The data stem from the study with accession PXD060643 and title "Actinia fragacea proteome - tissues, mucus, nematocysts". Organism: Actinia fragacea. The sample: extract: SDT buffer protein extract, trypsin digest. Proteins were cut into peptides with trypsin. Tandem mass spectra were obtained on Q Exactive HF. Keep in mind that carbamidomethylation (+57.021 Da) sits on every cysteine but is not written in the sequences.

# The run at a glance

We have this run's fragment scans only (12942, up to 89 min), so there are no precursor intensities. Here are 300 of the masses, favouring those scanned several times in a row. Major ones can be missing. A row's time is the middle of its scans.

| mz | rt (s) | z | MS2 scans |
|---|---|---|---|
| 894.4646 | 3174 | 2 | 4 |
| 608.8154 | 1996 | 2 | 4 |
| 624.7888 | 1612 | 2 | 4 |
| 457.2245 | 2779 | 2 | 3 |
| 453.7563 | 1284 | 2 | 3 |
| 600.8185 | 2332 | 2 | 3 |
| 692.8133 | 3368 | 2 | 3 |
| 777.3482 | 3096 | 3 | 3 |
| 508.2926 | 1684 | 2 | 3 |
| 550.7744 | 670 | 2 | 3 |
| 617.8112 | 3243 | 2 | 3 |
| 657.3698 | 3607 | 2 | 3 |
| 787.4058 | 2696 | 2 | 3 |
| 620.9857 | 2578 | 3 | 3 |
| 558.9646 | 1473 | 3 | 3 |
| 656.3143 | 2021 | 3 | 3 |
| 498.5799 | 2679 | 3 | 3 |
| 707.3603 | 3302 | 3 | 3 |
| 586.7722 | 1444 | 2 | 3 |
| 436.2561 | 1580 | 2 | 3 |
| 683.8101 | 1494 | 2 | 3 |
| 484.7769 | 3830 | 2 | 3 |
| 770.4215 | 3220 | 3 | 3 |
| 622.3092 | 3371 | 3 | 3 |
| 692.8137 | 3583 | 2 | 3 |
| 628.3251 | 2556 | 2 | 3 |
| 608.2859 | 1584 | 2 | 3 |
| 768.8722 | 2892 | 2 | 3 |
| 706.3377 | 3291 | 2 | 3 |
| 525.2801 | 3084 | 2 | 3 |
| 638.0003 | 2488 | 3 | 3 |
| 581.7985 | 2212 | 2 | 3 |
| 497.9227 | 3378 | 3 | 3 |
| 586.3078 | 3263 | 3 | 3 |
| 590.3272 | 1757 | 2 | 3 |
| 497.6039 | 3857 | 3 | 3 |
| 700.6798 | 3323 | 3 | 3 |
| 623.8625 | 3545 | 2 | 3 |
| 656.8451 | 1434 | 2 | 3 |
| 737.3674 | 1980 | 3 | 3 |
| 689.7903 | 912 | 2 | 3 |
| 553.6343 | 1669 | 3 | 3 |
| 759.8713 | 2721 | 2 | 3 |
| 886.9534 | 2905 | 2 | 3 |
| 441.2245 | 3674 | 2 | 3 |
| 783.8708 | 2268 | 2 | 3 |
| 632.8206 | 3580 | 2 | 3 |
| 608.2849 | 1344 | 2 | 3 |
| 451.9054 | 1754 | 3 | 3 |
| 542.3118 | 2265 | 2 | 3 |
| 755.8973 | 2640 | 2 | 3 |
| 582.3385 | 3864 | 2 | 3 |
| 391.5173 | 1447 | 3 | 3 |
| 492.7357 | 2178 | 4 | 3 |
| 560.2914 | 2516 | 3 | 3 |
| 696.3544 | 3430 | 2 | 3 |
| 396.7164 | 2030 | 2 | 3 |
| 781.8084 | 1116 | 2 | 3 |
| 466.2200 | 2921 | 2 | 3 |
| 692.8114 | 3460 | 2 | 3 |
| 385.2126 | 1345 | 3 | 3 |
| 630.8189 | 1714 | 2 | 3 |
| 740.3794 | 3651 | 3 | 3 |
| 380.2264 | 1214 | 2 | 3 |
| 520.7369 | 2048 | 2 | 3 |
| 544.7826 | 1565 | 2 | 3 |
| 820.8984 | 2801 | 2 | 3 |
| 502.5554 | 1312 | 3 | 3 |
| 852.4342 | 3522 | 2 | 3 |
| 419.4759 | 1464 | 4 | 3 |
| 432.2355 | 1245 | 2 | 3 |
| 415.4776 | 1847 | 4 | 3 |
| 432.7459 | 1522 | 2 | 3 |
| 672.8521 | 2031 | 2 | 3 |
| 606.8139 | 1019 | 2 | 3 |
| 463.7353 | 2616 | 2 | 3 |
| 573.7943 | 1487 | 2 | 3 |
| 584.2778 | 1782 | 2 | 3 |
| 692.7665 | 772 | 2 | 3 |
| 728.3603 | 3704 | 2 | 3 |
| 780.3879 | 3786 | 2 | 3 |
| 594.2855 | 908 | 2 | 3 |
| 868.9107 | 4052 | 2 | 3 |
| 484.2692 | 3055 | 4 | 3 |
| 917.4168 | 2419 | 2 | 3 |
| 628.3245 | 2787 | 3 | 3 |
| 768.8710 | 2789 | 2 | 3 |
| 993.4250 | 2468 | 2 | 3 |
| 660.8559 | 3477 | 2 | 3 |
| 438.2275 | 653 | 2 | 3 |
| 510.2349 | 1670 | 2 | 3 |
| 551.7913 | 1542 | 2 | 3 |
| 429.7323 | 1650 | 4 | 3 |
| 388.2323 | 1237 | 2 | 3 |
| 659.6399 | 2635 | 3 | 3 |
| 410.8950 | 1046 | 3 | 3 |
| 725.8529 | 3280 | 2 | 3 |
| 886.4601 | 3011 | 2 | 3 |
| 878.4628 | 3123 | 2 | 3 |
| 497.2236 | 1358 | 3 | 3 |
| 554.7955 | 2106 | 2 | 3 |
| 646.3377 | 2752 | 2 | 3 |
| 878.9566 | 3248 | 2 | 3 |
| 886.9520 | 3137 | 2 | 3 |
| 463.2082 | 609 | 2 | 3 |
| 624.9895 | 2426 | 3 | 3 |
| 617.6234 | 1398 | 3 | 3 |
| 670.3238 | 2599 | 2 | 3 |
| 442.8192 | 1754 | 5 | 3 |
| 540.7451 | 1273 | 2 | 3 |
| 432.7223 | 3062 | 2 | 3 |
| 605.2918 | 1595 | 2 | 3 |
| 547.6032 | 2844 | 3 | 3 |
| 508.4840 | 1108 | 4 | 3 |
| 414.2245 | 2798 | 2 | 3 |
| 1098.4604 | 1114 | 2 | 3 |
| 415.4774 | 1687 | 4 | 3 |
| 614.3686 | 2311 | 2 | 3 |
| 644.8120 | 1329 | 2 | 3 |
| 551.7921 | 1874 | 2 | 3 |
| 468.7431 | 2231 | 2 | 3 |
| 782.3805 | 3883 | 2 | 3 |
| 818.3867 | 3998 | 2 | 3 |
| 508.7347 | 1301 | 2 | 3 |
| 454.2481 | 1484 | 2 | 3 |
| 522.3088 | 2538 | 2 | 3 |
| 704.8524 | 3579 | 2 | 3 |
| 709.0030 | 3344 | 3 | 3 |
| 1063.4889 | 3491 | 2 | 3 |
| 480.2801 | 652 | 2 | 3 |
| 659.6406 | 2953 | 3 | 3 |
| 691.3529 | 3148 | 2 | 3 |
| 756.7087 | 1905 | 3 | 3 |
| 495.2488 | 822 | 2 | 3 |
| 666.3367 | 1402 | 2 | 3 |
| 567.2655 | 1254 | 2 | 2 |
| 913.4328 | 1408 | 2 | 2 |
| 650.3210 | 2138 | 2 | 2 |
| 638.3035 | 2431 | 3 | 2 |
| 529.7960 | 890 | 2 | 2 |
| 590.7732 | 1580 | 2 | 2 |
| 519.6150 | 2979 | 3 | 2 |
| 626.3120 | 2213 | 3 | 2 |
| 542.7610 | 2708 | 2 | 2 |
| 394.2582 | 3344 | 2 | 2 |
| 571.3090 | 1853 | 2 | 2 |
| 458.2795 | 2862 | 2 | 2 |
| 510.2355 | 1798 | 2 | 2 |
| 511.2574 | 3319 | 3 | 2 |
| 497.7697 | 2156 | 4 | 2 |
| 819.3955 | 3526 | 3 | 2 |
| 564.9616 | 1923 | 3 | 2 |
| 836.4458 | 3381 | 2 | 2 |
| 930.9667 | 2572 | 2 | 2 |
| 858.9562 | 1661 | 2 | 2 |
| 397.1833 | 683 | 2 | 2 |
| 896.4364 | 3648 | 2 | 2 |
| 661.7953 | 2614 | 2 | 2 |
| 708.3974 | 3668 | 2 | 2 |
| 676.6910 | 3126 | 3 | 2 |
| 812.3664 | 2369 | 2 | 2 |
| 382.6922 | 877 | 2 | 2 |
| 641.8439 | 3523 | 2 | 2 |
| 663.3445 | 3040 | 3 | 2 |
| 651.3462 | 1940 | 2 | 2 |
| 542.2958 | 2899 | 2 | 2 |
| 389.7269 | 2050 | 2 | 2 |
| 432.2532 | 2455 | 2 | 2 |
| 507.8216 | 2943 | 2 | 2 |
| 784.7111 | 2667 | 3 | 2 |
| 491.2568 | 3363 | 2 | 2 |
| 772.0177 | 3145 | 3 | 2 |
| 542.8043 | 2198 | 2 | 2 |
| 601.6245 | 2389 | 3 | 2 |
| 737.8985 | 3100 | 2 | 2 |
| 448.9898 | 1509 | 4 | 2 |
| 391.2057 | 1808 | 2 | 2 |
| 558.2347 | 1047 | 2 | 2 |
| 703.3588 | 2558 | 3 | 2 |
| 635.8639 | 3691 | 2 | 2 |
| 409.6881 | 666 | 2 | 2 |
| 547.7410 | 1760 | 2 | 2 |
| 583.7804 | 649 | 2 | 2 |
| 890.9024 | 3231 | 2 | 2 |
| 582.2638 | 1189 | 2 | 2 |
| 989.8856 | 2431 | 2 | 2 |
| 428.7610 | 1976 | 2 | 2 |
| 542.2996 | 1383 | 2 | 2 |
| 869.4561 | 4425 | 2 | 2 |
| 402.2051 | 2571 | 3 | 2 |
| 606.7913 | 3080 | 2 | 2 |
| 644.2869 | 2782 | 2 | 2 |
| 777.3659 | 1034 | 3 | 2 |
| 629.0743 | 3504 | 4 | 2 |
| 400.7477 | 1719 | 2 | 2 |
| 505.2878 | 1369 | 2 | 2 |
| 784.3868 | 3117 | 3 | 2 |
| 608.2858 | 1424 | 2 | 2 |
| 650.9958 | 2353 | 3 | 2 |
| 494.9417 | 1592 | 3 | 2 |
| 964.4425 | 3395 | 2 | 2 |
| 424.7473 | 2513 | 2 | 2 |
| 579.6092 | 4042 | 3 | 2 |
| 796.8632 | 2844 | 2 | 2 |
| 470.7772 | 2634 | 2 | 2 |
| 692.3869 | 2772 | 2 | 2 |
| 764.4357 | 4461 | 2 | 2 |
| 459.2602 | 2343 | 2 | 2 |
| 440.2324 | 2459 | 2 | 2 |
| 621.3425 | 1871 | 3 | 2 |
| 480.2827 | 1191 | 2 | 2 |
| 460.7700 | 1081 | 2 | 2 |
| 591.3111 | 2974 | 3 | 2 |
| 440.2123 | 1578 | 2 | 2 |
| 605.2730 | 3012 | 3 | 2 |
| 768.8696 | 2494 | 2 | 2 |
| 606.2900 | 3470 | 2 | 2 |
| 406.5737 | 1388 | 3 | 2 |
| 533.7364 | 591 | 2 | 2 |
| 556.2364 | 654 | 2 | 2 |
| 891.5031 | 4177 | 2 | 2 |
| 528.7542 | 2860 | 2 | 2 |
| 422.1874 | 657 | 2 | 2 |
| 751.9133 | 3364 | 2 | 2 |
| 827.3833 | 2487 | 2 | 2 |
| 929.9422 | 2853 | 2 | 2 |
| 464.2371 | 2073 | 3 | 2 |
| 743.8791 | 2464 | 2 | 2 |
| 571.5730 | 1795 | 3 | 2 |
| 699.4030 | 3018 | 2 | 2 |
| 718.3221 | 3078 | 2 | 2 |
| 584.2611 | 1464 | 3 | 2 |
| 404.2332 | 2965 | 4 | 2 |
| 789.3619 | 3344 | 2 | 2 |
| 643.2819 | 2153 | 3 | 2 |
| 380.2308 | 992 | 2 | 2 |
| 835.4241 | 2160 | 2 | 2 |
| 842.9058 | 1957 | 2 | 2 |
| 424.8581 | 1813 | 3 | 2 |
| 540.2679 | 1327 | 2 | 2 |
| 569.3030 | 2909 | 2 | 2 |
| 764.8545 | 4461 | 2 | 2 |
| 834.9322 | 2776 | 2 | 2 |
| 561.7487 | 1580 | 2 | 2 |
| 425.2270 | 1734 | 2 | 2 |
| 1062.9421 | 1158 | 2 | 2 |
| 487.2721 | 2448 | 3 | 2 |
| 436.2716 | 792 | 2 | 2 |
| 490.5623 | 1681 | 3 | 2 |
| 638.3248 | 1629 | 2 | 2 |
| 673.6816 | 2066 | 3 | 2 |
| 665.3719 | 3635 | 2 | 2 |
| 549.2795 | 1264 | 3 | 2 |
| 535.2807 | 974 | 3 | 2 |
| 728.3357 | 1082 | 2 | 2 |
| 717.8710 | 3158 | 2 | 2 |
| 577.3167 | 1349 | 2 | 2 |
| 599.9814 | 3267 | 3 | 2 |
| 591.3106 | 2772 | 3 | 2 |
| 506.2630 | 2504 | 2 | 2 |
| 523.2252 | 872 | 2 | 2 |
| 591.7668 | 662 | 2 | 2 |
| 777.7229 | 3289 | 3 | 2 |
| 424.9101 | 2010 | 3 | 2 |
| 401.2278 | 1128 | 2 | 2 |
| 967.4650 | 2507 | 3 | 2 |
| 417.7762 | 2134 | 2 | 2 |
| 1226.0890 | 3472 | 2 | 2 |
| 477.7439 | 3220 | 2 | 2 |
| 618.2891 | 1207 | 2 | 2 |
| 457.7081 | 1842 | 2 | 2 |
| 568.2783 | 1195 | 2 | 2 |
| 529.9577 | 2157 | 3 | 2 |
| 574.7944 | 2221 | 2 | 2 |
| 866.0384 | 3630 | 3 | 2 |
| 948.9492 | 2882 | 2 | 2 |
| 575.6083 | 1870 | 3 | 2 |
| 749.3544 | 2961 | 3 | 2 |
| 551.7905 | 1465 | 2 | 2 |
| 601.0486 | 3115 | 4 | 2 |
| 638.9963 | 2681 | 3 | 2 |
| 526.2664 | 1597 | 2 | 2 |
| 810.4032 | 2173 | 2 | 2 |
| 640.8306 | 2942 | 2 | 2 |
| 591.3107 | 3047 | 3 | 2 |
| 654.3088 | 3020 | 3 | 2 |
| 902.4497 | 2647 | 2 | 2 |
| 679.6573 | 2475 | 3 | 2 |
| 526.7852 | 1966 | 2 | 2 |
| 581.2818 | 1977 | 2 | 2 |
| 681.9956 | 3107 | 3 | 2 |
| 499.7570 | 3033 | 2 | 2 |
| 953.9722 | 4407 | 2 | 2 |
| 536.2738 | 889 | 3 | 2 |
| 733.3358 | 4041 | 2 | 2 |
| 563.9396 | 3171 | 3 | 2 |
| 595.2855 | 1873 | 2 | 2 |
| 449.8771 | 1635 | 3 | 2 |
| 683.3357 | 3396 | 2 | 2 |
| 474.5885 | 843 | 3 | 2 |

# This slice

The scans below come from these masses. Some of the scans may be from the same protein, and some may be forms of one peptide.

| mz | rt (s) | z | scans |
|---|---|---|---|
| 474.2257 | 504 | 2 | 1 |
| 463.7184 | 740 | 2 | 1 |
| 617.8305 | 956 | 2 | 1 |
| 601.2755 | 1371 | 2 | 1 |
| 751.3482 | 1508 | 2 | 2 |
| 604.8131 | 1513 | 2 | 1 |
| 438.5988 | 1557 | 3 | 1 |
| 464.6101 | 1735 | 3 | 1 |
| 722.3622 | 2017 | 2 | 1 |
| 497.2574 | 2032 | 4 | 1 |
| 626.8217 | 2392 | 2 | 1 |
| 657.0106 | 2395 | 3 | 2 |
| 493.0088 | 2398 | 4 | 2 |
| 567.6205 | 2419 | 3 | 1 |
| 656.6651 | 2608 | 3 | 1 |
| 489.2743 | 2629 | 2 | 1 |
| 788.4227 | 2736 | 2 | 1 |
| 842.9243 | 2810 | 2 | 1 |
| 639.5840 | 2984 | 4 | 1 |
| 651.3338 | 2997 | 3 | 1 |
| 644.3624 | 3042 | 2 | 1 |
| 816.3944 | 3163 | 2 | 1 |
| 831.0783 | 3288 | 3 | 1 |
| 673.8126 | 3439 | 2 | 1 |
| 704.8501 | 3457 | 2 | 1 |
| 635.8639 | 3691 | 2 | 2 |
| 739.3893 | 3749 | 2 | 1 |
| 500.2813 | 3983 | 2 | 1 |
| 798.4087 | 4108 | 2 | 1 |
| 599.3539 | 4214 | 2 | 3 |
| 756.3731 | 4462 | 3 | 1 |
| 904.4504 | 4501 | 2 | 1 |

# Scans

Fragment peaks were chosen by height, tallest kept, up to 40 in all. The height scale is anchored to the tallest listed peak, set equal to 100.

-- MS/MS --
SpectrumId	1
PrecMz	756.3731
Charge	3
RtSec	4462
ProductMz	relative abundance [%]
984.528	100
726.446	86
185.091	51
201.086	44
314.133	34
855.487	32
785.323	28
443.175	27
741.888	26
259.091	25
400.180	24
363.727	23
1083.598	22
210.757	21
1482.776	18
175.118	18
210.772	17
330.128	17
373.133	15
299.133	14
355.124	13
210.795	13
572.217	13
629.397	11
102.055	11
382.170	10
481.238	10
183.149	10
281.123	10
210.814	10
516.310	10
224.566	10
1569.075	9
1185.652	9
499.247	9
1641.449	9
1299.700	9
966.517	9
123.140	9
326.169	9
Fragment annotation: 175.118 is y1 | 516.310 is y4 | 629.397 is y5 | 726.446 is y6 | 363.727 is y6^2 | 855.487 is y7 | 984.528 is y8 | 1083.598 is y9 | 1482.776 is y13 | 741.888 is y13^2 | 185.091 is b2 | 314.133 is b3 | 443.175 is b4 | 572.217 is b5 | 785.323 is b7 | 966.517 is y8-H2O | 201.086 is AE internal | 259.091 is EE internal | 281.123 is PSN-H2O internal | 299.133 is PSN internal | 326.169 is PLD internal | 330.128 is AEE internal | 355.124 is EEN-H2O internal | 373.133 is EEN internal | 400.180 is PSNT internal | 499.247 is PSNTV internal | 102.055 is imm(E)
Best hit: [+42.0106]-AAEEENVPSNTVEEPLDLIR - confident, 99%
Source protein: U6 snRNA-associated Sm-like protein LSm3 (LOC116289412, A0A6P8H714, Actinia tenebrosa)

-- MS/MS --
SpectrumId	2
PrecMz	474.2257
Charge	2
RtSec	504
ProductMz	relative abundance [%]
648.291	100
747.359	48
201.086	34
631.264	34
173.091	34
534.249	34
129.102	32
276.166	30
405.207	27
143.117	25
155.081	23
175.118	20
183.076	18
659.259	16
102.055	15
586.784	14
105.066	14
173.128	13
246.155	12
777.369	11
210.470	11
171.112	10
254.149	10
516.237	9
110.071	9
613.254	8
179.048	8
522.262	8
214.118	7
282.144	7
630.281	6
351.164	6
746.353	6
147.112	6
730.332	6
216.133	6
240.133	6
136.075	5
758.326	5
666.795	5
Fragment annotation: 175.118 is y1 | 276.166 is y2 | 405.207 is y3 | 534.249 is y4 | 648.291 is y5 | 747.359 is y6 | 201.086 is b2 | 516.237 is y4-H2O | 630.281 is y5-H2O | 631.264 is y5-NH3 | 730.332 is y6-NH3 | 183.076 is b2-H2O | 282.144 is b3-H2O | 102.055 is a1 | 173.091 is a2 | 143.117 is AV-CO internal | 171.112 is AV internal | 214.118 is VN internal
Best hit: EAVNEETR - confident, 99%
Source protein: Plasminogen activator inhibitor 1 RNA-binding protein-like isoform X1 (LOC116301688, A0A6P8IIE3, Actinia tenebrosa)

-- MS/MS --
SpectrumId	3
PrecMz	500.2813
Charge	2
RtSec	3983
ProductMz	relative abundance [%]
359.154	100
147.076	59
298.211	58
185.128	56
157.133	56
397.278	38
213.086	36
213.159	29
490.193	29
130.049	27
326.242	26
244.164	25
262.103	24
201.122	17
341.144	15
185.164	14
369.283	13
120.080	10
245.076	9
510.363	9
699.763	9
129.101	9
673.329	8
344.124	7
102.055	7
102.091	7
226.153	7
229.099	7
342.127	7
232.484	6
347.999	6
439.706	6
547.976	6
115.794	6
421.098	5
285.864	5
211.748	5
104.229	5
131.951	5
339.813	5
Fragment annotation: 147.076 is y1 | 262.103 is y2 | 359.154 is y3 | 490.193 is y4 | 185.128 is b2 | 298.211 is b3 | 397.278 is b4 | 510.363 is b5 | 130.049 is y1-NH3 | 245.076 is y2-NH3 | 341.144 is y3-H2O | 342.127 is y3-NH3 | 157.133 is a2 | 369.283 is a4 | 185.164 is LV-CO internal | 213.086 is PD internal | 213.159 is LV internal | 229.099 is MP internal | 326.242 is ILV internal | 344.124 is MPD internal
Best hit: AILVIMPDQ - confident, 99%
Source protein: Uncharacterized protein LOC116306312 (LOC116306312, A0A6P8J3P4, Actinia tenebrosa)

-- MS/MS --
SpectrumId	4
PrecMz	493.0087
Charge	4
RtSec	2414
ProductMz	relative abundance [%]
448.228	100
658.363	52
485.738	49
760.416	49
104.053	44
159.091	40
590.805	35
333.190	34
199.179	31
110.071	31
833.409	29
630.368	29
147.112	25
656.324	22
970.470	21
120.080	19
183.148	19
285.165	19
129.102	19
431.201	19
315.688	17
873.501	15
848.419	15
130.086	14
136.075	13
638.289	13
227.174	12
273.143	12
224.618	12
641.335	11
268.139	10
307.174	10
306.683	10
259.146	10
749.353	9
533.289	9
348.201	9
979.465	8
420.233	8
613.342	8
Fragment annotation: 147.112 is y1 | 333.190 is y2 | 833.409 is y8 | 970.470 is y9 | 485.738 is y9^2 | 590.805 is y11^2 | 656.324 is y12^2 | 285.165 is b2 | 448.228 is b3 | 224.618 is b3^2 | 273.143 is b4^2 | 658.363 is b5 | 129.102 is y1-H2O | 130.086 is y1-NH3 | 268.139 is b2-NH3 | 431.201 is b3-NH3 | 641.335 is b5-NH3 | 420.233 is a3 | 630.368 is a5 | 348.201 is PIH internal | 104.053 is imm(M) | 110.071 is imm(H) | 136.075 is imm(Y) | 159.091 is imm(W)
Best hit: QRYPIMPIHGEGSAVWK - confident, 99%
Source protein: Uncharacterized protein LOC116306312 (LOC116306312, A0A6P8J3P4, Actinia tenebrosa)

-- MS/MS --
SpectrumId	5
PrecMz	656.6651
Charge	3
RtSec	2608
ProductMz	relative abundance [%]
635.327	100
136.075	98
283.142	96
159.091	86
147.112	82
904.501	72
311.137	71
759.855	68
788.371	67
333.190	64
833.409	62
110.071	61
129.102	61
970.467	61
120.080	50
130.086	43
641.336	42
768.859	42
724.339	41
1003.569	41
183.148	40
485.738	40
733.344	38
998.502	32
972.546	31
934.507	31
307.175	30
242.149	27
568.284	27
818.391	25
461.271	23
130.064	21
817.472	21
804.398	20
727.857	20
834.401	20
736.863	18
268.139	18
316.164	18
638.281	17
Compared with scan 4, the neutral mass is about 1.03 Da lighter. Recurring here: scan 4's y1, y2, y8, y9 and y9^2.
Fragment annotation: 147.112 is y1 | 333.190 is y2 | 833.409 is y8 | 970.467 is y9 | 485.738 is y9^2 | 268.139 is b2 | 641.336 is b5 | 788.371 is b6 | 998.502 is b8 | 568.284 is b9^2 | 733.344 is b13^2 | 768.859 is b14^2 | 818.391 is b15^2 | 129.102 is y1-H2O | 130.086 is y1-NH3 | 316.164 is y2-NH3 | 934.507 is b8-CH4SO | 724.339 is b13-H2O^2 | 759.855 is b14-H2O^2 | 635.327 is precursor-CH4SO^3 | 110.071 is imm(H) | 136.075 is imm(Y) | 159.091 is imm(W)
Best hit: [-17.0265]-QRYPIM[+15.9949]PIHGEGSAVWK - confident, 99%
Source protein: Uncharacterized protein LOC116306312 (LOC116306312, A0A6P8J3P4, Actinia tenebrosa)

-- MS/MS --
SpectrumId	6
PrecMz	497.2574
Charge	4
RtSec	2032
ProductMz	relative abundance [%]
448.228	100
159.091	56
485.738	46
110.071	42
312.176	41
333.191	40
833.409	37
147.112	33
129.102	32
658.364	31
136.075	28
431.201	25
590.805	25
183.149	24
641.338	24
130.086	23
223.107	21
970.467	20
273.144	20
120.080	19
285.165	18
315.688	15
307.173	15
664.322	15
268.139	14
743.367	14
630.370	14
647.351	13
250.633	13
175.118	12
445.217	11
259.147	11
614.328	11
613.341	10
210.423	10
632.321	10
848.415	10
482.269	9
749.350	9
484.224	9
Fragment annotation: 147.112 is y1 | 333.191 is y2 | 647.351 is y6 | 833.409 is y8 | 970.467 is y9 | 485.738 is y9^2 | 590.805 is y11^2 | 664.322 is y12^2 | 285.165 is b2 | 448.228 is b3 | 273.144 is b4^2 | 658.364 is b5 | 129.102 is y1-H2O | 130.086 is y1-NH3 | 632.321 is y12-CH4SO^2 | 268.139 is b2-NH3 | 431.201 is b3-NH3 | 641.338 is b5-NH3 | 630.370 is a5 | 110.071 is imm(H) | 136.075 is imm(Y) | 159.091 is imm(W)
Best hit: QRYPIM[+15.9949]PIHGEGSAVWK with an M+1 precursor - confident, 98%
Source protein: Uncharacterized protein LOC116306312 (LOC116306312, A0A6P8J3P4, Actinia tenebrosa)

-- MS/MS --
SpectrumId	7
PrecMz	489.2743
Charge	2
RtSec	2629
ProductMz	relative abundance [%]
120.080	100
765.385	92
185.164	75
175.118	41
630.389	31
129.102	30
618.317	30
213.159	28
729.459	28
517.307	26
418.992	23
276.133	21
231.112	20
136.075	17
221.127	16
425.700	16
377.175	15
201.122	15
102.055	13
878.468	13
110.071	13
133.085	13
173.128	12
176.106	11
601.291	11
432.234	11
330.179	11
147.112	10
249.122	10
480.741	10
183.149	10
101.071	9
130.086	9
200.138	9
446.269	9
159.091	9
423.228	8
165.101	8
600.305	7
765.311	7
Fragment annotation: 175.118 is y1 | 377.175 is y3 | 618.317 is y5 | 765.385 is y6 | 878.468 is y7 | 213.159 is b2 | 600.305 is y5-H2O | 601.291 is y5-NH3 | 185.164 is a2 | 173.128 is LS-CO internal | 201.122 is LS internal | 276.133 is FQ internal | 101.071 is imm(Q) | 120.080 is imm(F)
Best hit: VLFQLSDR - confident, 98%
Source protein: a variant or close relative of Gelsolin-like protein 1 (LOC116300251, A0A6P8IEX9, Actinia tenebrosa)

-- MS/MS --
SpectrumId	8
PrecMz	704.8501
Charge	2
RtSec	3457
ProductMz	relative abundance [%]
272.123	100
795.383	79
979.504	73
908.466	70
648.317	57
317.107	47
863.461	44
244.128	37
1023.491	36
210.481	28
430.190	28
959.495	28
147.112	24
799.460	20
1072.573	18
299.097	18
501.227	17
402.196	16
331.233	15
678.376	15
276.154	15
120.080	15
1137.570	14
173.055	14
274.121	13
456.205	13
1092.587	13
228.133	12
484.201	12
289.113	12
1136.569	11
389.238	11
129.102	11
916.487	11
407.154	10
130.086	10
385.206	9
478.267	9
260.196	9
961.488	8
Fragment annotation: 147.112 is y1 | 276.154 is y2 | 389.238 is y3 | 648.317 is y6 | 795.383 is y7 | 908.466 is y8 | 979.504 is y9 | 1092.587 is y10 | 317.107 is b3 | 430.190 is b4 | 501.227 is b5 | 129.102 is y1-H2O | 130.086 is y1-NH3 | 961.488 is y9-H2O | 299.097 is b3-H2O | 484.201 is b5-NH3 | 289.113 is a3 | 402.196 is a4 | 228.133 is NL internal | 407.154 is FGSD internal | 120.080 is imm(F)
Best hit: DSNLALFGSDLEK - tentative, 50% or DSNLALFGSDIEK - tentative, 50%
These differ only by I and L, which have the same mass.
Source protein: Gelsolin-like protein 1 (LOC116300251, A0A6P8IEX9, Actinia tenebrosa)

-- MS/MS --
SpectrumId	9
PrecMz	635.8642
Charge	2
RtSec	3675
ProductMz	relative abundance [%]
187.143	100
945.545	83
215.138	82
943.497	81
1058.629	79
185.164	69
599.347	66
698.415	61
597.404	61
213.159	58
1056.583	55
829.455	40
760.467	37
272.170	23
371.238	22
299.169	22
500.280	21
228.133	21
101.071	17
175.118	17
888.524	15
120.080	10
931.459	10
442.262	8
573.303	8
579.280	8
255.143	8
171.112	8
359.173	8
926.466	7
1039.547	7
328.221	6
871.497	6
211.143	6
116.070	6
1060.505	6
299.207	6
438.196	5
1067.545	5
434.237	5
Fragment annotation: 175.118 is y1 | 272.170 is y2 | 371.238 is y3 | 500.280 is y4 | 599.347 is y5 | 698.415 is y6 | 829.455 is y7 | 943.497 is y8 | 1056.583 is y9 | 215.138 is b2 | 328.221 is b3 | 442.262 is b4 | 573.303 is b5 | 255.143 is y2-NH3 | 926.466 is y8-NH3 | 1039.547 is y9-NH3 | 187.143 is a2 | 228.133 is LN internal | 359.173 is LNM internal
Best hit: TLLNMVVEVPR - confident, 99%
Source protein: Inorganic pyrophosphatase (LOC116288228, A0A6P8HE66, Actinia tenebrosa)

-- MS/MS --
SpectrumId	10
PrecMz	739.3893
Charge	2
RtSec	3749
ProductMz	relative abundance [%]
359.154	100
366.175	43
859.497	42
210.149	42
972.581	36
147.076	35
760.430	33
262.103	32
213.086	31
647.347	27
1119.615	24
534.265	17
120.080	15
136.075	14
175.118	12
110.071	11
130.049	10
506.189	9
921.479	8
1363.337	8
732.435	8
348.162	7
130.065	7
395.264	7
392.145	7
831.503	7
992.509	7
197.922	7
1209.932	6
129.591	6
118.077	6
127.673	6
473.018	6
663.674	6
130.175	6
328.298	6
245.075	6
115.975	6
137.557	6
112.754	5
Relative to scan 3, the neutral mass is about 478.22 Da heavier. The peaks in common include scan 3's y1, y2 and y3.
Fragment annotation: 147.076 is y1 | 262.103 is y2 | 359.154 is y3 | 506.189 is y4 | 366.175 is b3 | 534.265 is b5 | 647.347 is b6 | 760.430 is b7 | 859.497 is b8 | 972.581 is b9 | 1119.615 is b10 | 130.049 is y1-NH3 | 245.075 is y2-NH3 | 348.162 is b3-H2O | 732.435 is a7 | 831.503 is a8 | 213.086 is PD internal | 395.264 is PAIL internal | 110.071 is imm(H)
Best hit: DLHPAILVIM[+15.9949]PDQ - confident, 99%
Source protein: Uncharacterized protein LOC116306312 (LOC116306312, A0A6P8J3P4, Actinia tenebrosa)

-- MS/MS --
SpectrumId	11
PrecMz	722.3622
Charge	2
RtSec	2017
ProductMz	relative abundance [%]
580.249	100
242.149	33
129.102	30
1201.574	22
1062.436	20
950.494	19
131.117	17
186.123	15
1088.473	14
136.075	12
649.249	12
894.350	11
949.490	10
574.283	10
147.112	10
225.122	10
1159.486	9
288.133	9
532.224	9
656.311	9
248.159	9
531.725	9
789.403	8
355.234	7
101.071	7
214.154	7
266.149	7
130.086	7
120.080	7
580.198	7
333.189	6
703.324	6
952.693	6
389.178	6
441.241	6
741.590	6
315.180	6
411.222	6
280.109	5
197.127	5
Fragment annotation: -
Best hit: unidentified

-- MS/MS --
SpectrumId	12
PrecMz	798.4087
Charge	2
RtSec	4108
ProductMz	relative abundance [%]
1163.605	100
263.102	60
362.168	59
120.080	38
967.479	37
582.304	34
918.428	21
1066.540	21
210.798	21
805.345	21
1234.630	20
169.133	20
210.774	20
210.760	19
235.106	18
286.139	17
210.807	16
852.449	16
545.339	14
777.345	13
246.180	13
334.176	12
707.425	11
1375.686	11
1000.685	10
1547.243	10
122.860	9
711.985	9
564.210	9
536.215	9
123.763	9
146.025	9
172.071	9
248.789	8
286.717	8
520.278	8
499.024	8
Fragment annotation: 246.180 is y2 | 545.339 is y4 | 852.449 is y7 | 967.479 is y8 | 1066.540 is y9 | 1163.605 is y10 | 582.304 is y10^2 | 1234.630 is y11 | 263.102 is b2 | 362.168 is b3 | 235.106 is a2 | 334.176 is a3 | 286.139 is DVA internal | 120.080 is imm(F)
Best hit: FDVAPVDGSYWIVK - confident, 99%
Source protein: Temperature-induced lipocalin-1-like (LOC116304086, A0A6P8IR58, Actinia tenebrosa)

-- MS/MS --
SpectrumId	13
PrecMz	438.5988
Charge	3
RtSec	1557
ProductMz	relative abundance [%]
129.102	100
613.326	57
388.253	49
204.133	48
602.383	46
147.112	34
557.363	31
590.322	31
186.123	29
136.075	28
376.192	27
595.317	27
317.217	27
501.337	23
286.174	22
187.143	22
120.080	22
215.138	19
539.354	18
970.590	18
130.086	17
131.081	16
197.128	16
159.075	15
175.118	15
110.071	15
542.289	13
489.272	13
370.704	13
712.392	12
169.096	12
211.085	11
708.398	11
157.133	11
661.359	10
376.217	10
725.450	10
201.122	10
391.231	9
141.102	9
Fragment annotation: 147.112 is y1 | 204.133 is y2 | 317.217 is y3 | 388.253 is y4 | 501.337 is y5 | 602.383 is y6 | 970.590 is y10 | 159.075 is b2 | 542.289 is b6 | 613.326 is b7 | 712.392 is b8 | 129.102 is y1-H2O | 130.086 is y1-NH3 | 186.123 is y2-H2O | 595.317 is b7-H2O | 131.081 is a2 | 187.143 is TL-CO internal | 197.128 is TL-H2O internal | 201.122 is VT internal | 215.138 is TL internal | 286.174 is TLA internal
Best hit: ASGKPTAVTLAIGK - confident, 99%
Source protein: Betaine--homocysteine S-methyltransferase 1-like (LOC116295943, A0A6P8HTN5, Actinia tenebrosa)

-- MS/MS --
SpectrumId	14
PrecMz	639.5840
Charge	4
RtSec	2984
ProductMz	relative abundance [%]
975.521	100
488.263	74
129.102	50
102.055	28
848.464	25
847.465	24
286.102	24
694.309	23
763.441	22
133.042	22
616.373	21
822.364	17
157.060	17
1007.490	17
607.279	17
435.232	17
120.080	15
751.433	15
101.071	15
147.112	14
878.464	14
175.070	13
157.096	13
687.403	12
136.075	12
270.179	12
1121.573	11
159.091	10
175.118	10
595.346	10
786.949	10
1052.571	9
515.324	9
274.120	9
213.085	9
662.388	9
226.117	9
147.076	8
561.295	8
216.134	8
Fragment annotation: 175.118 is y1 | 435.232 is y3 | 607.279 is y5 | 694.309 is y6 | 822.364 is y7 | 270.179 is b5^2 | 595.346 is b11^2 | 687.403 is b13^2 | 751.433 is b14^2 | 786.949 is b15^2 | 101.071 is imm(Q) | 102.055 is imm(E) | 133.042 is imm(C(cam)) | 136.075 is imm(Y)
Best hit: LSKPILTGLHEIAQACQSGDYPR with an M+1 precursor - fairly confident, 90%
Source protein: Protein transport protein Sec31A (LOC116289901, A0A6P8HC51, Actinia tenebrosa)

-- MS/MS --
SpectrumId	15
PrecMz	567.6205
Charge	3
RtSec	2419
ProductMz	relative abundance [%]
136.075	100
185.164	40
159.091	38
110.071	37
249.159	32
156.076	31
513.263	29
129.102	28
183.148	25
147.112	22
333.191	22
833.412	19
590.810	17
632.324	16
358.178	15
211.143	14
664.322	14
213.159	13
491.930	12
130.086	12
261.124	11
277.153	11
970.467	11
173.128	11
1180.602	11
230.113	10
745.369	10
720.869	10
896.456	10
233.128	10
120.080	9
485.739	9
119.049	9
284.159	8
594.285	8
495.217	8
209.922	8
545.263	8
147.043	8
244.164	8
Relative to scan 5, this peptide measures about 267.13 Da lighter. Recurring here: that scan's y1, y2, y8, y9 and y9^2.
Fragment annotation: 147.112 is y1 | 333.191 is y2 | 833.412 is y8 | 970.467 is y9 | 485.739 is y9^2 | 1180.602 is y11 | 590.810 is y11^2 | 664.322 is y12^2 | 720.869 is y13^2 | 513.263 is y14^3 | 261.124 is b2 | 129.102 is y1-H2O | 130.086 is y1-NH3 | 632.324 is y12-CH4SO^2 | 233.128 is a2 | 183.148 is PI-CO internal | 211.143 is PI internal | 358.178 is PIM[+15.9949] internal | 110.071 is imm(H) | 136.075 is imm(Y) | 159.091 is imm(W)
Best hit: YPIM[+15.9949]PIHGEGSAVWK - confident, 99%
Source protein: Uncharacterized protein LOC116306312 (LOC116306312, A0A6P8J3P4, Actinia tenebrosa)

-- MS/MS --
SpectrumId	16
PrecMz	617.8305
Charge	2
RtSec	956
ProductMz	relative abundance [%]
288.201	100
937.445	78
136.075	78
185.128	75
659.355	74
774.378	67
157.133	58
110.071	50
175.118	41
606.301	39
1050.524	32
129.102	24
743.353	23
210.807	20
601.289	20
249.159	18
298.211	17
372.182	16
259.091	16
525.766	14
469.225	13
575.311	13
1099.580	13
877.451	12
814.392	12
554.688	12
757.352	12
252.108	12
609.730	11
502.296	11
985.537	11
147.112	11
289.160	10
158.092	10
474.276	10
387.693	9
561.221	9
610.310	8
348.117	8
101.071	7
Fragment annotation: -
Best hit: none found

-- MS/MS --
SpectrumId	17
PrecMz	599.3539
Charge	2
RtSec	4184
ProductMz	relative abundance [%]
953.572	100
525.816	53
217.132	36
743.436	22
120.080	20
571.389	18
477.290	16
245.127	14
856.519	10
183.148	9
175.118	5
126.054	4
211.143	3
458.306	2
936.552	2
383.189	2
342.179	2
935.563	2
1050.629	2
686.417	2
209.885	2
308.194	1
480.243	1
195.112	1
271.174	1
Fragment annotation: 175.118 is y1 | 458.306 is y4 | 571.389 is y5 | 686.417 is y6 | 743.436 is y7 | 856.519 is y8 | 953.572 is y9 | 477.290 is y9^2 | 1050.629 is y10 | 525.816 is y10^2 | 245.127 is b2 | 342.179 is b3 | 271.174 is y2-NH3 | 935.563 is y9-H2O | 936.552 is y9-NH3 | 217.132 is a2 | 183.148 is PI-CO internal | 195.112 is PP internal | 211.143 is PI internal | 308.194 is PPI internal | 383.189 is PIGD internal | 480.243 is PPIGD internal | 120.080 is imm(F)
Best hit: FPPIGDLGILR - confident, 99%
Source protein: Uncharacterized protein LOC116306312 (LOC116306312, A0A6P8J3P4, Actinia tenebrosa)

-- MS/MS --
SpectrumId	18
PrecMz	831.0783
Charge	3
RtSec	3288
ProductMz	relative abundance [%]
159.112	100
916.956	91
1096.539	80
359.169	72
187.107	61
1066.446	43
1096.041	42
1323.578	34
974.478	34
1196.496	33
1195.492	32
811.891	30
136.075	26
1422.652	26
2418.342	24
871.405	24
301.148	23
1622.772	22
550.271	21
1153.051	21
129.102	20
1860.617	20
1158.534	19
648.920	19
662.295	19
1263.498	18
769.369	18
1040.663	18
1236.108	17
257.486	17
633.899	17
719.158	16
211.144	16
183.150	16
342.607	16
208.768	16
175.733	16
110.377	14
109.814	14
Fragment annotation: 550.271 is y4 | 1066.446 is y9 | 1195.492 is y10 | 1323.578 is y11 | 662.295 is y11^2 | 1422.652 is y12 | 1622.772 is y14 | 811.891 is y14^2 | 916.956 is y16^2 | 1096.041 is y19^2 | 1153.051 is y20^2 | 187.107 is b2 | 301.148 is b3 | 159.112 is a2 | 183.150 is PI-CO internal | 211.144 is PI internal | 359.169 is NPF internal | 1096.539 is y19^2 M+1 | 1196.496 is y10 M+1
Best hit: SVNPFNPITVVKEGNETDNFNR - fairly confident, 90%
Source protein: Gelsolin-like protein 1 (LOC116300251, A0A6P8IEX9, Actinia tenebrosa)

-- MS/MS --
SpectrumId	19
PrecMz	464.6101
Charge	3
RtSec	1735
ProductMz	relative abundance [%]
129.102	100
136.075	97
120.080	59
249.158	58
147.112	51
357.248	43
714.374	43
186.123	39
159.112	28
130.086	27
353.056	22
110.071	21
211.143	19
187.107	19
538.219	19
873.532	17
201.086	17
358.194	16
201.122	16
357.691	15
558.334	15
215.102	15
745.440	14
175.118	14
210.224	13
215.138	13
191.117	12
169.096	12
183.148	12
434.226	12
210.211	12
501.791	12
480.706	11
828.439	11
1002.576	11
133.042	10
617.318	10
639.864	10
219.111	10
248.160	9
Fragment annotation: 147.112 is y1 | 745.440 is y6 | 873.532 is y7 | 1002.576 is y8 | 501.791 is y8^2 | 558.334 is y9^2 | 639.864 is y10^2 | 129.102 is y1-H2O | 130.086 is y1-NH3 | 249.158 is a2 | 136.075 is imm(Y)
Best hit: LYIEKVEELKK - confident, 99%
Source protein: Acyl-CoA-binding protein-like (LOC116298362, A0A6P8I5E6, Actinia tenebrosa)

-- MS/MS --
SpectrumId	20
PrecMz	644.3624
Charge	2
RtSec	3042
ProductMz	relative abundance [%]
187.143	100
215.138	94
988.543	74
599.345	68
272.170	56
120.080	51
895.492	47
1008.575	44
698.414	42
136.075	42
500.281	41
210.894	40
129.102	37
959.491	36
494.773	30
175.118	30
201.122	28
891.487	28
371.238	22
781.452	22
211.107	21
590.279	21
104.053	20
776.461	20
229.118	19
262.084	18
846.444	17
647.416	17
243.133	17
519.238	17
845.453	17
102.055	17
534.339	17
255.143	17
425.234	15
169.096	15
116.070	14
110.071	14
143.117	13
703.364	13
Fragment annotation: 175.118 is y1 | 272.170 is y2 | 371.238 is y3 | 500.281 is y4 | 599.345 is y5 | 698.414 is y6 | 845.453 is y7 | 959.491 is y8 | 215.138 is b2 | 255.143 is y2-NH3 | 781.452 is y7-CH4SO | 895.492 is y8-CH4SO | 1008.575 is y9-CH4SO | 425.234 is b4-NH3 | 187.143 is a2 | 201.122 is VE-CO internal | 211.107 is VE-H2O internal | 229.118 is VE internal | 262.084 is NM[+15.9949] internal | 102.055 is imm(E) | 104.053 is imm(M)
Best hit: TLLNM[+15.9949]VVEVPR with an M+1 precursor - confident, 99%
Source protein: Inorganic pyrophosphatase (LOC116288228, A0A6P8HE66, Actinia tenebrosa)

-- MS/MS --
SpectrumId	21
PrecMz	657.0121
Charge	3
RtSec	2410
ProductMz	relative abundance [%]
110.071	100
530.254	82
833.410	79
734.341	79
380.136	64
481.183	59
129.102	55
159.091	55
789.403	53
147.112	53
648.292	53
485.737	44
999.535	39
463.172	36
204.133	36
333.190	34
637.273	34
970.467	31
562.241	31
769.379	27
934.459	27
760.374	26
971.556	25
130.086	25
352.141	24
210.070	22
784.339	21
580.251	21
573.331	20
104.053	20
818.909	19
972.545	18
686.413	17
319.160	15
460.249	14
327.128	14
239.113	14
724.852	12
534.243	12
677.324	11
Same neutral mass as scan 4, at another charge and at about the same time. Shared peaks include that scan's y1, y2, y8, y9 and y9^2.
Fragment annotation: 147.112 is y1 | 333.190 is y2 | 833.410 is y8 | 970.467 is y9 | 485.737 is y9^2 | 789.403 is b6 | 999.535 is b8 | 769.379 is b14^2 | 818.909 is b15^2 | 129.102 is y1-H2O | 130.086 is y1-NH3 | 724.852 is b13-H2O^2 | 760.374 is b14-H2O^2 | 104.053 is imm(M) | 110.071 is imm(H) | 159.091 is imm(W)
Best hit: QRYPIMPIHGEGSAVWK - fairly confident, 90%
Source protein: Uncharacterized protein LOC116306312 (LOC116306312, A0A6P8J3P4, Actinia tenebrosa)

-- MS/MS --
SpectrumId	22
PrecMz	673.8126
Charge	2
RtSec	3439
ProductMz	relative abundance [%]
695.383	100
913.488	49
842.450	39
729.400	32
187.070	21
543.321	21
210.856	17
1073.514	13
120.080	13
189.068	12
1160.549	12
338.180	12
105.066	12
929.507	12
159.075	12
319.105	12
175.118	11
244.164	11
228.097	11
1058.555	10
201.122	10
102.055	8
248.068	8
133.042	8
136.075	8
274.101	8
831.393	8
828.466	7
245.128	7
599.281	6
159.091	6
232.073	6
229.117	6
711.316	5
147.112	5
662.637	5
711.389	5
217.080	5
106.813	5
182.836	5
Fragment annotation: 175.118 is y1 | 338.180 is y2 | 695.383 is y5 | 842.450 is y6 | 913.488 is y7 | 1073.514 is y8 | 1160.549 is y9 | 187.070 is b2 | 274.101 is b3 | 159.075 is a2 | 217.080 is ES internal | 232.073 is CA internal | 245.128 is FP internal | 248.068 is SC internal | 319.105 is SCA internal | 102.055 is imm(E) | 120.080 is imm(F) | 133.042 is imm(C(cam)) | 136.075 is imm(Y)
Best hit: GESCAFPFIYR - confident, 99%
Source protein: Epididymal sperm-binding protein 1-like (LOC116287957, A0A6P8HCV8, Actinia tenebrosa)

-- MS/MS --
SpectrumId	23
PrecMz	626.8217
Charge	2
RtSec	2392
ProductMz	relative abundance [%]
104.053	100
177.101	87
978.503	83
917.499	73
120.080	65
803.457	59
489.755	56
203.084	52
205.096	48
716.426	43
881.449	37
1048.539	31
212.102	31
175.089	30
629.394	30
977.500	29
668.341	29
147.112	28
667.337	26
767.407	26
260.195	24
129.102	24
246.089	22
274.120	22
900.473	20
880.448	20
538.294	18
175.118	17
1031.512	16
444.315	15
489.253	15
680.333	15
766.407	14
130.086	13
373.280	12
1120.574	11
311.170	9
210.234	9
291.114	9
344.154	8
Fragment annotation: -
Best hit: unassigned

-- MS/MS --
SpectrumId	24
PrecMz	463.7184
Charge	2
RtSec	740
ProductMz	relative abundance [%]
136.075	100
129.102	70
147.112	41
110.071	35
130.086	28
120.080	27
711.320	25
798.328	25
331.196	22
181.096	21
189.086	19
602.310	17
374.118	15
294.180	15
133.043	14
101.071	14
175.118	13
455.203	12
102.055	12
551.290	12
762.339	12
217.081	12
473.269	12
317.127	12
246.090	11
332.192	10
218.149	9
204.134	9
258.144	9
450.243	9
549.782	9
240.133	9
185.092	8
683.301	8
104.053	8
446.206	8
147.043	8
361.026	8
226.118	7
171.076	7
Fragment annotation: 147.112 is y1 | 294.180 is y2 | 683.301 is y5 | 798.328 is y6 | 317.127 is b5^2 | 129.102 is y1-H2O | 130.086 is y1-NH3 | 226.118 is b2-H2O | 455.203 is precursor-NH3^2 | 374.118 is DEE internal | 102.055 is imm(E) | 104.053 is imm(M) | 120.080 is imm(F)
Best hit: KDEEMFK - fairly confident, 90%
Source protein: Barrier-to-autointegration factor-like protein (LOC116294882, A0A6P8HSL3, Actinia tenebrosa)

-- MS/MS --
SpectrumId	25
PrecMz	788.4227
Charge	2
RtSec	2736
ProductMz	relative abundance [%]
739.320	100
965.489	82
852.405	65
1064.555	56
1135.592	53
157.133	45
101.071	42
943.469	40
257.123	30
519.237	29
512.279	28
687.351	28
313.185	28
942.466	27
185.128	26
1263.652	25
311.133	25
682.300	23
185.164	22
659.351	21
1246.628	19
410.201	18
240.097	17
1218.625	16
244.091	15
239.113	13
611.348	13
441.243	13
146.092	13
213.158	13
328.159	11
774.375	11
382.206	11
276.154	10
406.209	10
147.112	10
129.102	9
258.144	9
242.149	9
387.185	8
Fragment annotation: -
Best hit: none found

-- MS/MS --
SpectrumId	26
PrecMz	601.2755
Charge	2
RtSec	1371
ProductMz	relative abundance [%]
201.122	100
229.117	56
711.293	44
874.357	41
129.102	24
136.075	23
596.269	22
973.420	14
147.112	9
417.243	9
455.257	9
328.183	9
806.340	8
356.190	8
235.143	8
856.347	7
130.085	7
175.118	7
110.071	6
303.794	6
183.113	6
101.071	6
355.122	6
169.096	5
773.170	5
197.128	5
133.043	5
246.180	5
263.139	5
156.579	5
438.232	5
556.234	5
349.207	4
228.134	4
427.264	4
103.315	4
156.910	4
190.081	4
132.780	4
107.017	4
Fragment annotation: 147.112 is y1 | 349.207 is y3 | 596.269 is y5 | 711.293 is y6 | 874.357 is y7 | 973.420 is y8 | 229.117 is b2 | 328.183 is b3 | 129.102 is y1-H2O | 130.085 is y1-NH3 | 856.347 is y7-H2O | 201.122 is a2 | 235.143 is VY-CO internal | 263.139 is VY internal | 133.043 is imm(C(cam)) | 136.075 is imm(Y)
Best hit: DIVYN[+0.9840]SCTTK - confident, 99%
Source protein: Epididymal sperm-binding protein 1-like (LOC116287957, A0A6P8HCV8, Actinia tenebrosa)

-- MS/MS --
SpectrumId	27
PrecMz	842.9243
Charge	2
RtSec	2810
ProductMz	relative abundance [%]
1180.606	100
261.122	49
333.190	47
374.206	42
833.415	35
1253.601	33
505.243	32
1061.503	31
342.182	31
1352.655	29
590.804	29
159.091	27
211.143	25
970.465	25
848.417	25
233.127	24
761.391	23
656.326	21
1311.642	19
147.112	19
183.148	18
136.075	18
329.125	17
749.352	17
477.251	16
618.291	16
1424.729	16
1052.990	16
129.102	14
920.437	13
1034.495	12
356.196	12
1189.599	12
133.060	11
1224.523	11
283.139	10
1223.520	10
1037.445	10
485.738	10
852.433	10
Compared with scan 15, this peptide measures about 16.01 Da lighter. Recurring here: that scan's b2, y1, y2, y8, y9, y9^2, y11 and y11^2. Moved by the same mass, divided by the ion's charge: that scan's y12^2 to 656.326.
Fragment annotation: 147.112 is y1 | 333.190 is y2 | 833.415 is y8 | 970.465 is y9 | 485.738 is y9^2 | 1180.606 is y11 | 590.804 is y11^2 | 1311.642 is y12 | 656.326 is y12^2 | 1424.729 is y13 | 761.391 is y14^2 | 261.122 is b2 | 374.206 is b3 | 505.243 is b4 | 852.433 is b7 | 1253.601 is b12 | 1352.655 is b13 | 129.102 is y1-H2O | 356.196 is b3-H2O | 618.291 is b12-H2O^2 | 233.127 is a2 | 477.251 is a4 | 183.148 is PI-CO internal | 211.143 is PI internal | 342.182 is PIM internal | 136.075 is imm(Y) | 159.091 is imm(W)
Best hit: YPIMPIHGEGSAVWK - fairly confident, 90%
Source protein: Uncharacterized protein LOC116306312 (LOC116306312, A0A6P8J3P4, Actinia tenebrosa)

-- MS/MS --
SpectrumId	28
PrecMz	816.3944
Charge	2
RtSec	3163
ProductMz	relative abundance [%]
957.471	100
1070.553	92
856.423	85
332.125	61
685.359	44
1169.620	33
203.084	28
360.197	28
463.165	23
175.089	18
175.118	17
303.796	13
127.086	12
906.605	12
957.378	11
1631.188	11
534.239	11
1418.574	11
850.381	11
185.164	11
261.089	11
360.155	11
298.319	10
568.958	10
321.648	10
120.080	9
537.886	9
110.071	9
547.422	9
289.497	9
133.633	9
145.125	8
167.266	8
Fragment annotation: 175.118 is y1 | 360.197 is y3 | 685.359 is y6 | 856.423 is y8 | 957.471 is y9 | 1070.553 is y10 | 1169.620 is y11 | 203.084 is b2 | 332.125 is b3 | 463.165 is b4 | 175.089 is a2 | 261.089 is ME internal | 360.155 is EMV internal
Best hit: AMEMVLTGNPIDANR - confident, 99%
Source protein: Enoyl-CoA hydratase, mitochondrial (LOC116298439, A0A6P8IBE5, Actinia tenebrosa)

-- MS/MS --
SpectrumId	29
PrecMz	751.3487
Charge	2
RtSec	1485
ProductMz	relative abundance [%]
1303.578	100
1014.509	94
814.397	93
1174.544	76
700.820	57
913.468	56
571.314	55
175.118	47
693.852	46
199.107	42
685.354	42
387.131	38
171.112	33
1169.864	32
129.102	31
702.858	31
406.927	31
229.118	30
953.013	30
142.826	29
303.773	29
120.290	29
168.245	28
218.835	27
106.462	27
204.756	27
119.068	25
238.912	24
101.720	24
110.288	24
Fragment annotation: 175.118 is y1 | 571.314 is y5 | 685.354 is y6 | 814.397 is y7 | 913.468 is y8 | 1014.509 is y9 | 1174.544 is y10 | 1303.578 is y11 | 700.820 is y12^2 | 199.107 is b2 | 171.112 is a2 | 229.118 is VE internal | 387.131 is PEC internal
Best hit: TPECTVENPEAVR - confident, 99%
Source protein: Betaine--homocysteine S-methyltransferase 1-like (LOC116295943, A0A6P8HTN5, Actinia tenebrosa)

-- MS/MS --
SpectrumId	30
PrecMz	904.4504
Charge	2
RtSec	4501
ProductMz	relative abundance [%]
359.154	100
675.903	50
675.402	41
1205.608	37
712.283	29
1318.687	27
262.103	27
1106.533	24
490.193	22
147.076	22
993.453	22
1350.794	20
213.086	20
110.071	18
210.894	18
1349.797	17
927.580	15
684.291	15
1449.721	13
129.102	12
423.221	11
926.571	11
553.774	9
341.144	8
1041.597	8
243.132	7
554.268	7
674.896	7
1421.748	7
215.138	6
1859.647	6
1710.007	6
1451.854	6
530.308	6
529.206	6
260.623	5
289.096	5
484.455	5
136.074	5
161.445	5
Relative to scan 3, the neutral mass is about 808.34 Da heavier. Recurring here: that scan's y1, y2, y3 and y4. Moved by the same mass: that scan's b2 to 993.453 (b8 here), b3 to 1106.533 (b9 here), b4 to 1205.608 (b10 here), b5 to 1318.687 (b11 here).
Fragment annotation: 147.076 is y1 | 262.103 is y2 | 359.154 is y3 | 490.193 is y4 | 712.283 is b5 | 993.453 is b8 | 1106.533 is b9 | 553.774 is b9^2 | 1205.608 is b10 | 1318.687 is b11 | 1449.721 is b12 | 341.144 is y3-H2O | 684.291 is a5 | 213.086 is PD internal | 110.071 is imm(H)
Best hit: CWDLHPAILVIMPDQ - confident, 99%
Source protein: Uncharacterized protein LOC116306312 (LOC116306312, A0A6P8J3P4, Actinia tenebrosa)

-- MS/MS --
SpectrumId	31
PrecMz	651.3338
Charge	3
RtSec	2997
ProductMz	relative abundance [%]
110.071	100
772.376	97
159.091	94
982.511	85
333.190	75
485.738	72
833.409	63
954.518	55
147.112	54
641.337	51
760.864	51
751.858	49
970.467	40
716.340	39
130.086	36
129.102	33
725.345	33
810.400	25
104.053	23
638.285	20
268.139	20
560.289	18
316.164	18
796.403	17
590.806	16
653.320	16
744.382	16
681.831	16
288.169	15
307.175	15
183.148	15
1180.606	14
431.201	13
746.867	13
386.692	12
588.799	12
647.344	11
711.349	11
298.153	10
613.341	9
Relative to scan 5, the neutral mass is about 15.99 Da lighter. Shared peaks include that scan's b2, b5, y1, y2, y8, y9 and y9^2. Moved by the same mass, divided by the ion's charge: scan 5's b6 to 772.376, b8 to 982.511, b9^2 to 560.289, b13^2 to 725.345, b14^2 to 760.864.
Fragment annotation: 147.112 is y1 | 333.190 is y2 | 647.344 is y6 | 833.409 is y8 | 970.467 is y9 | 485.738 is y9^2 | 1180.606 is y11 | 590.806 is y11^2 | 268.139 is b2 | 431.201 is b3 | 641.337 is b5 | 772.376 is b6 | 386.692 is b6^2 | 982.511 is b8 | 560.289 is b9^2 | 588.799 is b10^2 | 653.320 is b11^2 | 681.831 is b12^2 | 725.345 is b13^2 | 760.864 is b14^2 | 810.400 is b15^2 | 129.102 is y1-H2O | 130.086 is y1-NH3 | 316.164 is y2-NH3 | 716.340 is b13-H2O^2 | 751.858 is b14-H2O^2 | 613.341 is a5 | 744.382 is a6 | 954.518 is a8 | 104.053 is imm(M) | 110.071 is imm(H) | 159.091 is imm(W)
Best hit: [-17.0265]-QRYPIMPIHGEGSAVWK - confident, 99%
Source protein: Uncharacterized protein LOC116306312 (LOC116306312, A0A6P8J3P4, Actinia tenebrosa)

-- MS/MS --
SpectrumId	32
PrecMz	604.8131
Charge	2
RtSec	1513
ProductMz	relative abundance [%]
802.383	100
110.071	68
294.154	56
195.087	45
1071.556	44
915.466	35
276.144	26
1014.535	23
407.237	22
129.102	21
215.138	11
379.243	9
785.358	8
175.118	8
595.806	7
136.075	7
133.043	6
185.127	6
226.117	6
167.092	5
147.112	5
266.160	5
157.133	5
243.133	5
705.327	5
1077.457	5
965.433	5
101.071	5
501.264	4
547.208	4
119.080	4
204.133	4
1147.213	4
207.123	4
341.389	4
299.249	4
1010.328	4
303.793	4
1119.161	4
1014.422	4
Fragment annotation: 175.118 is y1 | 705.327 is y6 | 802.383 is y7 | 915.466 is y8 | 1014.535 is y9 | 1071.556 is y10 | 195.087 is b2 | 294.154 is b3 | 407.237 is b4 | 785.358 is y7-NH3 | 276.144 is b3-H2O | 167.092 is a2 | 266.160 is a3 | 379.243 is a4 | 595.806 is precursor-H2O^2 | 157.133 is AL-CO internal | 185.127 is AL internal | 110.071 is imm(H) | 133.043 is imm(C(cam))
Best hit: HGVLPGECALR - confident, 99%
Source protein: Betaine--homocysteine S-methyltransferase 1-like (LOC116295943, A0A6P8HTN5, Actinia tenebrosa)

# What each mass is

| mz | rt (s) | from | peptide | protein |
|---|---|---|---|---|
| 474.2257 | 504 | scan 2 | EAVNEETR | Plasminogen activator inhibitor 1 RNA-binding protein-like isoform X1 (A0A6P8IIE3) |
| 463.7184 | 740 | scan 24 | KDEEMFK | Barrier-to-autointegration factor-like protein (A0A6P8HSL3) |
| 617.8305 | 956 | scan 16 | not assigned | - |
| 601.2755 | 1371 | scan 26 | DIVYN[+0.9840]SCTTK | Epididymal sperm-binding protein 1-like (A0A6P8HCV8) |
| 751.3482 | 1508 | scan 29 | TPECTVENPEAVR | Betaine--homocysteine S-methyltransferase 1-like (A0A6P8HTN5) |
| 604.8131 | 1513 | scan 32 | HGVLPGECALR | Betaine--homocysteine S-methyltransferase 1-like (A0A6P8HTN5) |
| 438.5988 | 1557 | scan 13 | ASGKPTAVTLAIGK | Betaine--homocysteine S-methyltransferase 1-like (A0A6P8HTN5) |
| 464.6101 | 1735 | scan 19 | LYIEKVEELKK | Acyl-CoA-binding protein-like (A0A6P8I5E6) |
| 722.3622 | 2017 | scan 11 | not assigned | - |
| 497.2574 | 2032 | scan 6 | QRYPIM[+15.9949]PIHGEGSAVWK with an M+1 precursor | Uncharacterized protein LOC116306312 (A0A6P8J3P4) |
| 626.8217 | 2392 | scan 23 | not assigned | - |
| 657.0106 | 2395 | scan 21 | QRYPIMPIHGEGSAVWK | Uncharacterized protein LOC116306312 (A0A6P8J3P4) |
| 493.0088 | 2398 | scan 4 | QRYPIMPIHGEGSAVWK | Uncharacterized protein LOC116306312 (A0A6P8J3P4) |
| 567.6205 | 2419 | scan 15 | YPIM[+15.9949]PIHGEGSAVWK | Uncharacterized protein LOC116306312 (A0A6P8J3P4) |
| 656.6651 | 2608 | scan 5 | [-17.0265]-QRYPIM[+15.9949]PIHGEGSAVWK | Uncharacterized protein LOC116306312 (A0A6P8J3P4) |
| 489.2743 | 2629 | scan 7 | VLFQLSDR | a variant or close relative of Gelsolin-like protein 1 (A0A6P8IEX9) |
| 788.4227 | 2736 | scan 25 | not assigned | - |
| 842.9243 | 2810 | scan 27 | YPIMPIHGEGSAVWK | Uncharacterized protein LOC116306312 (A0A6P8J3P4) |
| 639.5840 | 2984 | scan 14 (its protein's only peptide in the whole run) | LSKPILTGLHEIAQACQSGDYPR with an M+1 precursor | Protein transport protein Sec31A (A0A6P8HC51) (rests on one peptide) |
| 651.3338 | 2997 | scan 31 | [-17.0265]-QRYPIMPIHGEGSAVWK | Uncharacterized protein LOC116306312 (A0A6P8J3P4) |
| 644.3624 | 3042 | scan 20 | TLLNM[+15.9949]VVEVPR with an M+1 precursor | Inorganic pyrophosphatase (A0A6P8HE66) |
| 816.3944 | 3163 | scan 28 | AMEMVLTGNPIDANR | Enoyl-CoA hydratase, mitochondrial (A0A6P8IBE5) |
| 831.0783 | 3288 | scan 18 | SVNPFNPITVVKEGNETDNFNR | Gelsolin-like protein 1 (A0A6P8IEX9) |
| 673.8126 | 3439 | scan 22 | GESCAFPFIYR | Epididymal sperm-binding protein 1-like (A0A6P8HCV8) |
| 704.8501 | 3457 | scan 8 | DSNLALFGSDLEK (I or L uncertain) | Gelsolin-like protein 1 (A0A6P8IEX9) |
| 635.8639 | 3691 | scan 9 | TLLNMVVEVPR | Inorganic pyrophosphatase (A0A6P8HE66) |
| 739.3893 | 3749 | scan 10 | DLHPAILVIM[+15.9949]PDQ | Uncharacterized protein LOC116306312 (A0A6P8J3P4) |
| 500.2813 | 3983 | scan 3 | AILVIMPDQ | Uncharacterized protein LOC116306312 (A0A6P8J3P4) |
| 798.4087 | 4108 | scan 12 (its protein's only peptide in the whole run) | FDVAPVDGSYWIVK | Temperature-induced lipocalin-1-like (A0A6P8IR58) (rests on one peptide) |
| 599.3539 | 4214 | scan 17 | FPPIGDLGILR | Uncharacterized protein LOC116306312 (A0A6P8J3P4) |
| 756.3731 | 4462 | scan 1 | [+42.0106]-AAEEENVPSNTVEEPLDLIR | U6 snRNA-associated Sm-like protein LSm3 (A0A6P8H714) |
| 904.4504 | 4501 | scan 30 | CWDLHPAILVIMPDQ | Uncharacterized protein LOC116306312 (A0A6P8J3P4) |

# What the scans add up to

- Scans 3, 4, 5, 6, 10, 15, 17, 21, 27, 30 and 31: 6 peptides of Uncharacterized protein LOC116306312 (LOC116306312, A0A6P8J3P4, Actinia tenebrosa). These scans cover residues 552-579 and 691-705 of its 705 residues.
- Scans 7, 8 and 18: 3 peptides of Gelsolin-like protein 1 (LOC116300251, A0A6P8IEX9, Actinia tenebrosa) or of its close relatives.
- Scans 13, 29 and 32: 3 peptides of Betaine--homocysteine S-methyltransferase 1-like (LOC116295943, A0A6P8HTN5, Actinia tenebrosa). These scans cover residues 50-62, 180-193 and 198-208 of its 380 residues.
- Scans 22 and 26: 2 peptides of Epididymal sperm-binding protein 1-like (LOC116287957, A0A6P8HCV8, Actinia tenebrosa). These scans cover residues 40-49 and 84-94 of its 294 residues.